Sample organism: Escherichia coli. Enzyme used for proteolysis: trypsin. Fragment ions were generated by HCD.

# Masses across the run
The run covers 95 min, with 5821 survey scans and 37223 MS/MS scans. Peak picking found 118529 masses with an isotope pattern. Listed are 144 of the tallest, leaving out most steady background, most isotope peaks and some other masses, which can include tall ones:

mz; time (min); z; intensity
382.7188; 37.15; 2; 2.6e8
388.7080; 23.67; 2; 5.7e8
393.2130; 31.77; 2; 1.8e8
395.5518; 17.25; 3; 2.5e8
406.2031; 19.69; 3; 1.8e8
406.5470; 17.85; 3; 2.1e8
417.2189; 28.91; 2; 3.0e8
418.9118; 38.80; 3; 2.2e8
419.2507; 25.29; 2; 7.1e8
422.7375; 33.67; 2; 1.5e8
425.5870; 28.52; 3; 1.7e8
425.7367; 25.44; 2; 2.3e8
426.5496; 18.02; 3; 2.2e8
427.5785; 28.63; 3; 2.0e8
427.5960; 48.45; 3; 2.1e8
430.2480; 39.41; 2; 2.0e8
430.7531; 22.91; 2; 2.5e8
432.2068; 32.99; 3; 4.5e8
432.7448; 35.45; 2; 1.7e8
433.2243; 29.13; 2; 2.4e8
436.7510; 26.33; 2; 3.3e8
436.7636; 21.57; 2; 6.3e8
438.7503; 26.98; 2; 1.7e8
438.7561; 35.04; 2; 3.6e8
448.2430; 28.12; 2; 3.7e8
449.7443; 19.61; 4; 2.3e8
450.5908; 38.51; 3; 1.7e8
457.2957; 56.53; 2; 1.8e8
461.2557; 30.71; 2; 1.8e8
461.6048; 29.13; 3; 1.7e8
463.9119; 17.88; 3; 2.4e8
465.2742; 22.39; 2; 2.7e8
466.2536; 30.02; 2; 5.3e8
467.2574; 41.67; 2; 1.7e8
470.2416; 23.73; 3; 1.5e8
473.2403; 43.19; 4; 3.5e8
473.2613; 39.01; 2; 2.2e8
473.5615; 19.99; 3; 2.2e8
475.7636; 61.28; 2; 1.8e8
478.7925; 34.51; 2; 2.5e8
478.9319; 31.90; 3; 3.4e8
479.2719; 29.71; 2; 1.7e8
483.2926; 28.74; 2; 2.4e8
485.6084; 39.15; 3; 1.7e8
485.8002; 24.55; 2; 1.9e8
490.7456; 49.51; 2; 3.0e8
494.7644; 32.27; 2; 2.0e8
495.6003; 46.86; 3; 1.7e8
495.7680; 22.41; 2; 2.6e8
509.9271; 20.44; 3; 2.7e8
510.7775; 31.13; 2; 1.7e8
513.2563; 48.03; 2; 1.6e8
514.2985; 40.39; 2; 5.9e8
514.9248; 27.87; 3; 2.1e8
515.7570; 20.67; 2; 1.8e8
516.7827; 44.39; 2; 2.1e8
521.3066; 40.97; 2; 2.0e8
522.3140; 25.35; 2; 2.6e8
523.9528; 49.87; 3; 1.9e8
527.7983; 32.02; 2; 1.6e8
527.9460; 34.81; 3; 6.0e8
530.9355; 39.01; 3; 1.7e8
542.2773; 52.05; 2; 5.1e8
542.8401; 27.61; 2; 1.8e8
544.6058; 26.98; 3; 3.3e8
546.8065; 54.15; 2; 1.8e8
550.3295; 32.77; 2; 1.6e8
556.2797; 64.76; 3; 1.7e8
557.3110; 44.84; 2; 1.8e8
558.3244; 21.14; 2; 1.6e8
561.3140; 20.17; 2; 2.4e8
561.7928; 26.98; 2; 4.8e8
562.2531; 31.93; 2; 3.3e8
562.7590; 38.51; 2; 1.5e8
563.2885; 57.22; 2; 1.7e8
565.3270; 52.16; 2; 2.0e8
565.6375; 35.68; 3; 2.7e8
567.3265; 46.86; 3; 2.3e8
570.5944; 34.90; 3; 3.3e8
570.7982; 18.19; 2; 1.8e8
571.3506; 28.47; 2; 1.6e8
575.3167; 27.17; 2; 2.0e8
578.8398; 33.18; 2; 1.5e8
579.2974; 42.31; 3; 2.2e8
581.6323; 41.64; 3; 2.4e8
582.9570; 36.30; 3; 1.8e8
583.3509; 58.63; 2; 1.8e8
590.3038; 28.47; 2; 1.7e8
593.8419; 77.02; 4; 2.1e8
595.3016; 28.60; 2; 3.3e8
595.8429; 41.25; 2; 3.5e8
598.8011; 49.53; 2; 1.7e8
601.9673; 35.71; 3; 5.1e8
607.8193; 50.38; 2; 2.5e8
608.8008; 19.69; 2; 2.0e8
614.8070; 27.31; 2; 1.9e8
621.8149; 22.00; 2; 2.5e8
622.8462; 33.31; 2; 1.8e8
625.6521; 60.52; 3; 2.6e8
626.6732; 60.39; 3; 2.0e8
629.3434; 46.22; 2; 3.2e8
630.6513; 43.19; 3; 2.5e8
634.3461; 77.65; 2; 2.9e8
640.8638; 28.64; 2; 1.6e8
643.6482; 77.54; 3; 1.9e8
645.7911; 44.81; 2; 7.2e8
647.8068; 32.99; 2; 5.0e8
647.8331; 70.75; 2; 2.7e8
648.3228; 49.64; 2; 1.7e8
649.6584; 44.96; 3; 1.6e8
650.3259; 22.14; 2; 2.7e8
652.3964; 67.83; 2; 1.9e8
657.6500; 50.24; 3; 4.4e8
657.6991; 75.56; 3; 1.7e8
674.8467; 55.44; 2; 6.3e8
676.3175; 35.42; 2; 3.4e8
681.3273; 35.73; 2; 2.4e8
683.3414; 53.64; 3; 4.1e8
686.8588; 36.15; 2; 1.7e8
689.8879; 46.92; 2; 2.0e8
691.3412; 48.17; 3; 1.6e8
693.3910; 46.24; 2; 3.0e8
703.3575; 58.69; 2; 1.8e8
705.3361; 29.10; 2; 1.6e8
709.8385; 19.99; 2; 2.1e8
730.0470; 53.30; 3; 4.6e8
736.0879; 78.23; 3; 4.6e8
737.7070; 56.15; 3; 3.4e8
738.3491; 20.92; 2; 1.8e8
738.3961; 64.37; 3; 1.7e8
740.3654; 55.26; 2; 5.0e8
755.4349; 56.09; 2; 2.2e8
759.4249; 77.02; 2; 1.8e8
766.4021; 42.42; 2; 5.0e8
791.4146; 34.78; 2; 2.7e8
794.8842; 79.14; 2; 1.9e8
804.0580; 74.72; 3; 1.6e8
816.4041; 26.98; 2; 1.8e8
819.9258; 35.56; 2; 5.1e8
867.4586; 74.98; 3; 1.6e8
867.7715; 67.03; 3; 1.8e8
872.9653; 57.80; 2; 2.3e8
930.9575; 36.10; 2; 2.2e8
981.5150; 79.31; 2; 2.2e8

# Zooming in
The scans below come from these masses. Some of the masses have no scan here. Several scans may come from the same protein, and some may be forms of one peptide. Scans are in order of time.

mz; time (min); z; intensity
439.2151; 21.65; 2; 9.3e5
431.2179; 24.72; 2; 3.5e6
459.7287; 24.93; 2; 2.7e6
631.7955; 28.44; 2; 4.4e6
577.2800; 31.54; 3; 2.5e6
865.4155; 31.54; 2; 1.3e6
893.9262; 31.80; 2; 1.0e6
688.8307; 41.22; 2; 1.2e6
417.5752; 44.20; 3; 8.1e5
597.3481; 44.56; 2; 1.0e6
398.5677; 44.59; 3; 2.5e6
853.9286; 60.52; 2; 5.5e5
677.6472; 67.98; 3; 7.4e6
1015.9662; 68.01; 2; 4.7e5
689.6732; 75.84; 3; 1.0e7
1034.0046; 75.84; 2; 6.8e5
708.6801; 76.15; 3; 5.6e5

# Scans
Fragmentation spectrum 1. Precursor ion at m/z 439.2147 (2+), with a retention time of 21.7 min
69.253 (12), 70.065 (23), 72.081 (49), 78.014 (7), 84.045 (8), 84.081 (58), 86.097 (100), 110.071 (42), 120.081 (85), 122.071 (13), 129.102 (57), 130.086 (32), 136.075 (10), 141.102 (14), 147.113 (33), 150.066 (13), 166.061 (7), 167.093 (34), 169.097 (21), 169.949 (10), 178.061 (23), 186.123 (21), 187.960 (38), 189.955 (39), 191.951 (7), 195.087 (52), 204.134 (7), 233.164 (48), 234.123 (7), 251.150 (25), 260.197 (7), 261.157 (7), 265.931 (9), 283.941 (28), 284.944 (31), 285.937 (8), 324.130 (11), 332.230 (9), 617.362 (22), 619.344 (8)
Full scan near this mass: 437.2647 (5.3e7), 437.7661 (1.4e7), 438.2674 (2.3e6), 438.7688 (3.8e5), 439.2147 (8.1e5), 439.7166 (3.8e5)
Peptide: GHEFM(+15.99)LK, probability 0.99
Protein: Respiratory nitrate reductase 1 alpha chain (narG, P09152)
Ion assignments:
  84.045 immonium E-H2O
  84.081 immonium K-NH3
  86.097 immonium L/I
  110.071 immonium H
  120.081 immonium F
  129.102 y1-H2O
  130.086 y1-NH3
  147.113 y1
  167.093 a2
  195.087 b2
  260.197 y2
  324.130 b3
  619.344 y5-CH4SO

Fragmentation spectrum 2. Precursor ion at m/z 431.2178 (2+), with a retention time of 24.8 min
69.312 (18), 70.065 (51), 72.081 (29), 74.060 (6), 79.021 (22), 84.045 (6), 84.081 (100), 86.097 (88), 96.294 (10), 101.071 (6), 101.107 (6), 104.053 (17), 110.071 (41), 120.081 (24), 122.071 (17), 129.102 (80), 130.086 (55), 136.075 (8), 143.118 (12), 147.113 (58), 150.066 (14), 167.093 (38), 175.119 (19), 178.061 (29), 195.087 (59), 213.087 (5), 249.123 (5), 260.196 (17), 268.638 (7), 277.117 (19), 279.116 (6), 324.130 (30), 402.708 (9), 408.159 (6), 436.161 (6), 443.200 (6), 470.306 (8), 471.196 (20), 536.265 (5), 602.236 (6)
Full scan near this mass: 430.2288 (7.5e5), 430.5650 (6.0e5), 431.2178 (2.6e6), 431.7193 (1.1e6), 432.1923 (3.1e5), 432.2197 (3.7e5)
Relative to scan 1, the neutral mass is about 15.99 Da lighter. The peaks in common include that scan's b2, b3, y1 and y2.
Peptide: GHEFMLK, probability 0.99
Protein: Respiratory nitrate reductase 1 alpha chain (narG, P09152)
Ion assignments:
  84.045 immonium E-H2O
  84.081 immonium K-NH3
  86.097 immonium L/I
  101.107 immonium K
  104.053 immonium M
  110.071 immonium H
  120.081 immonium F
  129.102 y1-H2O
  130.086 y1-NH3
  147.113 y1
  167.093 a2
  195.087 b2
  249.123 EF-CO internal
  260.196 y2
  277.117 EF internal
  279.116 FM internal
  324.130 b3
  402.708 y6++
  408.159 EFM internal
  443.200 a4
  471.196 b4
  602.236 b5

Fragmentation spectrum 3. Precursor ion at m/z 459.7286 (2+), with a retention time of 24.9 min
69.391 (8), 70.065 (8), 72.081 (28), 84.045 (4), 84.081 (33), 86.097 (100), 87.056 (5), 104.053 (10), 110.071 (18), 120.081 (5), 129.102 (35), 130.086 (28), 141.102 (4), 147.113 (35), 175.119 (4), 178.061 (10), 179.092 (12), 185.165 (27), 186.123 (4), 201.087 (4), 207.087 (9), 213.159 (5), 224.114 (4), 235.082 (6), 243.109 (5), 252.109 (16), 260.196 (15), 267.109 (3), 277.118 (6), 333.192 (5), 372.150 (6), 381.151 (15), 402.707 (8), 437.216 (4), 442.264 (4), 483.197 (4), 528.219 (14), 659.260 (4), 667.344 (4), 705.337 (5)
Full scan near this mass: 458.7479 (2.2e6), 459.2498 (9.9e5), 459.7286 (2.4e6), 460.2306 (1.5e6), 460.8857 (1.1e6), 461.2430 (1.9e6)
Compared with scan 2, this peptide measures about 57.02 Da heavier. Recurring here: that scan's y1, y2 and y6++. Shifted by that mass: that scan's b2 to 252.109, b3 to 381.151, b4 to 528.219, b5 to 659.260.
Peptide: (+57.02)-GHEFMLK, probability 0.85; else anything else, probability 0.15
Protein: Respiratory nitrate reductase 1 alpha chain (narG, P09152)
Ion assignments:
  84.045 immonium E-H2O
  84.081 immonium K-NH3
  86.097 immonium L/I
  87.056 a1
  104.053 immonium M
  110.071 immonium H
  120.081 immonium F
  129.102 y1-H2O
  130.086 y1-NH3
  147.113 y1
  224.114 a2
  252.109 b2
  260.196 y2
  267.109 HE internal
  277.118 EF internal
  381.151 b3
  402.707 y6++
  528.219 b4
  659.260 b5
  667.344 y5

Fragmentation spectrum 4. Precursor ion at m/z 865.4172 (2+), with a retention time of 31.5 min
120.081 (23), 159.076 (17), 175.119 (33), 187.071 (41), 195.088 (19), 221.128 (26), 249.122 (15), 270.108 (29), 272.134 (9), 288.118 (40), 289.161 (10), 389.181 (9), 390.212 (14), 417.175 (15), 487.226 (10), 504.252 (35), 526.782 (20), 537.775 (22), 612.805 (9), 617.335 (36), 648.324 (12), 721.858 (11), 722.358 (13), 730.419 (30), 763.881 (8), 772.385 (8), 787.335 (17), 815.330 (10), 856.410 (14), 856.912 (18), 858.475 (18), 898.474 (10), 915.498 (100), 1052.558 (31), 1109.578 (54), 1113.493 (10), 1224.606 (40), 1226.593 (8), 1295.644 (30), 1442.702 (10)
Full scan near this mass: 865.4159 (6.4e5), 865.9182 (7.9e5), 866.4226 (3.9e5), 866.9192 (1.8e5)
Peptide: GETFADGHGQLLNTNR, probability 0.99
Protein: Respiratory nitrate reductase 1 alpha chain (narG, P09152)
Ion assignments:
  120.081 immonium F
  159.076 a2
  175.119 y1
  187.071 b2
  195.088 GH internal
  221.128 TF-CO internal
  249.122 TF internal
  270.108 b3-H2O
  272.134 y2-NH3
  288.118 b3
  289.161 y2
  390.212 y3
  417.175 b4-H2O
  487.226 y4-NH3
  504.252 y4
  526.782 y9++
  612.805 y11++
  617.335 y5
  648.324 y12++
  721.858 y13++
  722.358 y13++ isotope
  730.419 y6
  772.385 y14++
  787.335 a8
  815.330 b8
  856.410 parent-H2O++
  856.912 parent-H2O++ isotope
  858.475 y7
  898.474 y8-NH3
  915.498 y8
  1052.558 y9
  1109.578 y10
  1113.493 b11
  1224.606 y11
  1295.644 y12
  1442.702 y13

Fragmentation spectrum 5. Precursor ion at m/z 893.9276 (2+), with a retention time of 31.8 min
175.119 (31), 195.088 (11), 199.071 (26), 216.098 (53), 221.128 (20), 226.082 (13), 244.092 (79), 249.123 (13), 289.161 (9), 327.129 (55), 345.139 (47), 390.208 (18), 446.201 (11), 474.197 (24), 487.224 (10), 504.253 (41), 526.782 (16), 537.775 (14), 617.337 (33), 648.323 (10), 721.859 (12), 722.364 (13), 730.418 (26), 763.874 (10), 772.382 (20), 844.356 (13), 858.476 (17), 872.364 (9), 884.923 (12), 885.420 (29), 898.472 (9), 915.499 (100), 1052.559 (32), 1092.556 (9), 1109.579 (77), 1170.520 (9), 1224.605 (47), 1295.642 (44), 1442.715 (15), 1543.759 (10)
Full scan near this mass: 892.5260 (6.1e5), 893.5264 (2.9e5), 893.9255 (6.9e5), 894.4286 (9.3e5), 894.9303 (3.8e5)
Against scan 4, this peptide measures about 57.02 Da heavier. Shared peaks include that scan's y9++, y10, y11, y12, y12++, y13, y13++ and y14++. Shifted by that mass: that scan's b2 to 244.092, b3 to 345.139, b11 to 1170.520.
Peptide: (+57.02)-GETFADGHGQLLNTNR, probability 0.75; else anything else, probability 0.25
Protein: Respiratory nitrate reductase 1 alpha chain (narG, P09152), if the peptide is right
Ion assignments:
  175.119 y1
  195.088 GH internal
  216.098 a2
  221.128 TF-CO internal
  226.082 b2-H2O
  244.092 b2
  249.123 TF internal
  289.161 y2
  327.129 b3-H2O
  345.139 b3
  390.208 y3
  474.197 b4-H2O
  487.224 y4-NH3
  504.253 y4
  526.782 y9++
  617.337 y5
  648.323 y12++
  721.859 y13++
  722.364 y13++ isotope
  730.418 y6
  763.874 y14-NH3++
  772.382 y14++
  858.476 y7
  884.923 parent-H2O++
  885.420 parent-NH3++
  898.472 y8-NH3
  915.499 y8
  1052.559 y9
  1092.556 y10-NH3
  1109.579 y10
  1170.520 b11
  1224.605 y11
  1295.642 y12
  1442.715 y13
  1543.759 y14

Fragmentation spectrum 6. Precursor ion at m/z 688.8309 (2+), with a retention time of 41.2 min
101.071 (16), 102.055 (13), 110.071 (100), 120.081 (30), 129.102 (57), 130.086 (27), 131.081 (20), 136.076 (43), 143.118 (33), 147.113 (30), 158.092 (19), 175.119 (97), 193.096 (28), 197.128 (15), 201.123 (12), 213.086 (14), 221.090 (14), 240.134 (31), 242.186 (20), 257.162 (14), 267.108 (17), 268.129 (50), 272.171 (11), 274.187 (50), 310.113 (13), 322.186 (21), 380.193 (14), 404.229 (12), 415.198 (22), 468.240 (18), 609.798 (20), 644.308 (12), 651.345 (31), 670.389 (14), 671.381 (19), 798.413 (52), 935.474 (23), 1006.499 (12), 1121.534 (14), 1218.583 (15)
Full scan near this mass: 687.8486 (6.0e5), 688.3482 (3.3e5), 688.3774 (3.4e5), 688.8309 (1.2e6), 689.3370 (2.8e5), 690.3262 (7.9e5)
Peptide: (+57.02)-TPDAHFFTEVR, probability 0.90
Protein: Respiratory nitrate reductase 1 alpha chain (narG, P09152) (or a close relative)
Ion assignments:
  102.055 immonium E
  110.071 immonium H
  120.081 immonium F
  131.081 a1
  158.092 y1-NH3
  175.119 y1
  213.086 PD internal
  257.162 y2-NH3
  274.187 y2
  468.240 y7++
  609.798 y10++
  651.345 y5
  798.413 y6
  935.474 y7
  1006.499 y8
  1121.534 y9
  1218.583 y10

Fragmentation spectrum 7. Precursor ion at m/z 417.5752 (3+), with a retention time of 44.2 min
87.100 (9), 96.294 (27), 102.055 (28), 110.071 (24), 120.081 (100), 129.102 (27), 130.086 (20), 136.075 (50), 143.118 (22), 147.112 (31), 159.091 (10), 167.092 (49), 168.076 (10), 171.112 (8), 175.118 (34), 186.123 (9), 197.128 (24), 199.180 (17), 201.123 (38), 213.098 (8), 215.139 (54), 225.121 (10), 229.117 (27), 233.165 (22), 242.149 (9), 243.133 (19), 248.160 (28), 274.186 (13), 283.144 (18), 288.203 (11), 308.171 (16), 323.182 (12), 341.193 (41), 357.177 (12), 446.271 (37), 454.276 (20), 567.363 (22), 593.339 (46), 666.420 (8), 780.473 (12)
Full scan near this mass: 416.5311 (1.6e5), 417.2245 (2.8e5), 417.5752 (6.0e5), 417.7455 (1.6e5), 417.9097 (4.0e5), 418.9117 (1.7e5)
Peptide: VELENVLLH(+57.02)K, probability 0.90
Protein: Respiratory nitrate reductase 1 alpha chain (narG, P09152)
Ion assignments:
  102.055 immonium E
  110.071 immonium H
  129.102 y1-H2O
  130.086 y1-NH3
  147.112 y1
  201.123 a2
  229.117 b2
  323.182 y2-H2O
  341.193 y2
  357.177 LEN internal
  454.276 y3
  567.363 y4
  666.420 y5
  780.473 y6

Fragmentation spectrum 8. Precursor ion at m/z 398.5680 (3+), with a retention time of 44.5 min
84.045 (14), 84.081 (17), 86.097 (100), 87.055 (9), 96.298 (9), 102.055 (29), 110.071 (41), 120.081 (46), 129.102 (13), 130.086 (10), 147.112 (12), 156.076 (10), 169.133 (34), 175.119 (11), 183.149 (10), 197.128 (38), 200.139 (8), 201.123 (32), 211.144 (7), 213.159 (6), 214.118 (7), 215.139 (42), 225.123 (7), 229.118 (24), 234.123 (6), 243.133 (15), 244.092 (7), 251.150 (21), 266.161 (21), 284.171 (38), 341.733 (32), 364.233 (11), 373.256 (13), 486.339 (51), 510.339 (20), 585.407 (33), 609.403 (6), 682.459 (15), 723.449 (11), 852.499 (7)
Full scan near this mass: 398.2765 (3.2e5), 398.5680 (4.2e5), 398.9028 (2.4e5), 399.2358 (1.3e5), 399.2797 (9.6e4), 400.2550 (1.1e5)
Against scan 7, this peptide measures about 57.02 Da lighter. The peaks in common include scan 7's b2 and y1. Shifted by that mass: scan 7's y2 to 284.171, y4 to 510.339, y5 to 609.403, y6 to 723.449.
Peptide: VELENVLLHK, probability 0.99
Protein: Respiratory nitrate reductase 1 alpha chain (narG, P09152)
Ion assignments:
  84.045 immonium E-H2O
  84.081 immonium K-NH3
  86.097 immonium L/I
  87.055 immonium N
  102.055 immonium E
  110.071 immonium H
  129.102 y1-H2O
  130.086 y1-NH3
  147.112 y1
  201.123 a2
  229.118 b2
  266.161 y2-H2O
  284.171 y2
  364.233 LLH internal
  510.339 y4
  609.403 y5
  723.449 y6
  852.499 y7

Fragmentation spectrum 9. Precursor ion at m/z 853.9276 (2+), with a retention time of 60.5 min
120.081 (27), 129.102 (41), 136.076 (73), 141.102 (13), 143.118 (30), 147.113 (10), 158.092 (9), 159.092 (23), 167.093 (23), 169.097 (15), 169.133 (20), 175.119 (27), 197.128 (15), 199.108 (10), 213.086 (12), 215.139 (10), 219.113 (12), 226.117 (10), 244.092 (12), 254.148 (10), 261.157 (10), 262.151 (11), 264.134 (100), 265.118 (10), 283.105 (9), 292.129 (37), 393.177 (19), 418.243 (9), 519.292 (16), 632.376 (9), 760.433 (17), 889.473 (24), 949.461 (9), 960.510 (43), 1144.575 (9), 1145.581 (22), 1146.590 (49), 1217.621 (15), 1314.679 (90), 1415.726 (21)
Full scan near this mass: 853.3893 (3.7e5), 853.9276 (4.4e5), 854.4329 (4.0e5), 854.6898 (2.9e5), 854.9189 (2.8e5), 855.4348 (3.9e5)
Peptide: (+57.02)-AYTPAWAEQITGVSR, probability 0.70; else anything else, probability 0.30
Protein: Respiratory nitrate reductase 1 alpha chain (narG, P09152), if the peptide is right
Ion assignments:
  136.076 immonium Y
  141.102 PA-CO internal
  158.092 y1-NH3
  159.092 immonium W
  169.097 PA internal
  175.119 y1
  197.128 IT-H2O internal
  199.108 TP internal
  215.139 IT internal
  262.151 y2
  264.134 a2
  265.118 YT internal
  292.129 b2
  393.177 b3
  418.243 y4
  519.292 y5
  632.376 y6
  760.433 y7
  889.473 y8
  960.510 y9
  1146.590 y10
  1217.621 y11
  1314.679 y12
  1415.726 y13

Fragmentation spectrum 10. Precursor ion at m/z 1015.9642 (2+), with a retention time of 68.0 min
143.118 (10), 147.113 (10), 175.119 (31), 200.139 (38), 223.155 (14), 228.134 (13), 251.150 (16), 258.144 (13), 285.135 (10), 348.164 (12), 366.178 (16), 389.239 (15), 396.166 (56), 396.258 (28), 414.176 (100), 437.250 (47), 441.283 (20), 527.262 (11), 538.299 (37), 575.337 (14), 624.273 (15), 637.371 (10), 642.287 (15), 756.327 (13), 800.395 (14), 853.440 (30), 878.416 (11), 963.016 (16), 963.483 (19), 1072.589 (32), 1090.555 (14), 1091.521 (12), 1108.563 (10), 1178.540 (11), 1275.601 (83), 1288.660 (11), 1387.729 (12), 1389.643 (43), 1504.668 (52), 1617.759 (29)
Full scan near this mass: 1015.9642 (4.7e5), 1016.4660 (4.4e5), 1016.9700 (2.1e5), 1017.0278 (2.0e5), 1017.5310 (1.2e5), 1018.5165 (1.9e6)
Peptide: EFHLDNPSQYFTDYVR, probability 0.99
Protein: Respiratory nitrate reductase 1 alpha chain (narG, P09152)
Ion assignments:
  175.119 y1
  223.155 HL-CO internal
  251.150 HL internal
  285.135 FH internal
  366.178 HLD internal
  396.166 b3-H2O
  414.176 b3
  437.250 y3
  527.262 b4
  624.273 b5-H2O
  642.287 b5
  756.327 b6
  800.395 y6
  1091.521 y8
  1178.540 y9
  1275.601 y10
  1389.643 y11
  1504.668 y12
  1617.759 y13

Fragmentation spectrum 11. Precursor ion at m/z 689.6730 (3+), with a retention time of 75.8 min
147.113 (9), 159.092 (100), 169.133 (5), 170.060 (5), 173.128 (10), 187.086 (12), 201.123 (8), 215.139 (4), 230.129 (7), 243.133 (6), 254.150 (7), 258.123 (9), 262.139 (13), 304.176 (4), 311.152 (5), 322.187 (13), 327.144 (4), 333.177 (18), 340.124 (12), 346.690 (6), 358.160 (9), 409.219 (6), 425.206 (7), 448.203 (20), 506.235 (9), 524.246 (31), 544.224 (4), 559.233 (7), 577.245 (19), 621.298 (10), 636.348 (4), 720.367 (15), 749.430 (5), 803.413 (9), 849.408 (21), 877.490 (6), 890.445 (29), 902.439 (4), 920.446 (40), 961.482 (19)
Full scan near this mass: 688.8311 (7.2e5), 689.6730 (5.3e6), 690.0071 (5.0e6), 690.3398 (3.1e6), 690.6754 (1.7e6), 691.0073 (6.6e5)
Peptide: ALHSDPVEAWASIIEDADK, probability 0.99
Protein: Respiratory nitrate reductase 1 alpha chain (narG, P09152)
Ion assignments:
  147.113 y1
  159.092 immonium W
  173.128 SI-CO internal
  201.123 SI internal
  215.139 IE-CO internal
  230.129 AW-CO internal
  243.133 IE internal
  258.123 AW internal
  262.139 y2
  304.176 b3-H2O
  311.152 b6++
  322.187 b3
  333.177 y3
  340.124 HSD internal
  358.160 IED internal
  409.219 b4
  425.206 b8++
  448.203 y4
  506.235 b5-H2O
  524.246 b5
  559.233 y5-H2O
  577.245 y5
  621.298 b6
  720.367 b7
  803.413 y7
  849.408 b8
  890.445 y8
  902.439 b9-H2O
  920.446 b9
  961.482 y9

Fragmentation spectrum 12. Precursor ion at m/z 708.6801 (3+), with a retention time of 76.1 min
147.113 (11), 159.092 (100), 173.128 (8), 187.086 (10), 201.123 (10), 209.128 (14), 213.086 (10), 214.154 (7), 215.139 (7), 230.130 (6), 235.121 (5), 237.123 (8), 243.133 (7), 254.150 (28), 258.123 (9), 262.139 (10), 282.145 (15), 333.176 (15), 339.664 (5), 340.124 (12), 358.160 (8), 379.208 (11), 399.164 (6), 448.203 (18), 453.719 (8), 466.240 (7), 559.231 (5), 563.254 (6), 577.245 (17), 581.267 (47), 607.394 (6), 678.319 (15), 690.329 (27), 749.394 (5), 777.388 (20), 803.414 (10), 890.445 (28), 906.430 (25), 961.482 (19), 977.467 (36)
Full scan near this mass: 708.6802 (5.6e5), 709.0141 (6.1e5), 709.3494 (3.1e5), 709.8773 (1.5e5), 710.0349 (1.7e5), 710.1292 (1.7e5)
Against scan 11, the neutral mass is about 57.02 Da heavier. Recurring here: that scan's y1, y2, y3, y4, y5, y7, y8 and y9. Moved by the same mass, divided by the ion's charge: scan 11's b3 to 379.208, b4 to 466.240, b5 to 581.267, b6 to 678.319, b6++ to 339.664.
Peptide: (+57.02)-ALHSDPVEAWASIIEDADK, probability 0.65; else ALH(+57.02)SDPVEAWASIIEDADK, probability 0.05; else anything else, probability 0.30
Protein: Respiratory nitrate reductase 1 alpha chain (narG, P09152), if the peptide is right
Ion assignments, assuming the first:
  147.113 y1
  159.092 immonium W
  173.128 SI-CO internal
  201.123 SI internal
  213.086 DP internal
  214.154 a2
  215.139 IE-CO internal
  230.130 AW-CO internal
  243.133 IE internal
  258.123 AW internal
  262.139 y2
  333.176 y3
  339.664 b6++
  340.124 HSD internal
  358.160 IED internal
  379.208 b3
  448.203 y4
  453.719 b8++
  466.240 b4
  559.231 y5-H2O
  563.254 b5-H2O
  577.245 y5
  581.267 b5
  678.319 b6
  690.329 y6
  749.394 a7
  777.388 b7
  803.414 y7
  890.445 y8
  906.430 b8
  961.482 y9
  977.467 b9

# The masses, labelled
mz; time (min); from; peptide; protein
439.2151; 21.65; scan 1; GHEFM(+15.99)LK; narG
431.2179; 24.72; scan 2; GHEFMLK; narG
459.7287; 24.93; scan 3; (+57.02)-GHEFMLK; narG
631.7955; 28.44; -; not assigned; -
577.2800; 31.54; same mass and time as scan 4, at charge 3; GETFADGHGQLLNTNR; narG
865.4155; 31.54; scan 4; GETFADGHGQLLNTNR; narG
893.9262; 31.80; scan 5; (+57.02)-GETFADGHGQLLNTNR (uncertain); narG, if the peptide is right
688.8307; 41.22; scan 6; (+57.02)-TPDAHFFTEVR; narG (or a close relative)
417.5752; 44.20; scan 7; VELENVLLH(+57.02)K; narG
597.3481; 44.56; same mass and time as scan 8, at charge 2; VELENVLLHK; narG
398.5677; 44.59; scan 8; VELENVLLHK; narG
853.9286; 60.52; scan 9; (+57.02)-AYTPAWAEQITGVSR (uncertain); narG, if the peptide is right
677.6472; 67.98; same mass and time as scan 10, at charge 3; EFHLDNPSQYFTDYVR; narG
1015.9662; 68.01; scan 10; EFHLDNPSQYFTDYVR; narG
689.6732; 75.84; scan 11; ALHSDPVEAWASIIEDADK; narG
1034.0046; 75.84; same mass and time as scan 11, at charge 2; ALHSDPVEAWASIIEDADK; narG
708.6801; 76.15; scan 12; (+57.02)-ALHSDPVEAWASIIEDADK (uncertain); narG, if the peptide is right

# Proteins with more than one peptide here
- Scans 1, 2, 3, 4, 6, 7, 8, 10 and 11: 6 peptides of Respiratory nitrate reductase 1 alpha chain (narG, P09152). These scans cover residues 15-30, 127-145, 262-272, 317-332, 446-455 and 724-730 of its 1247 residues. 1 of the peptides could also come from a close relative. Scans 5, 9 and 12 may belong here too.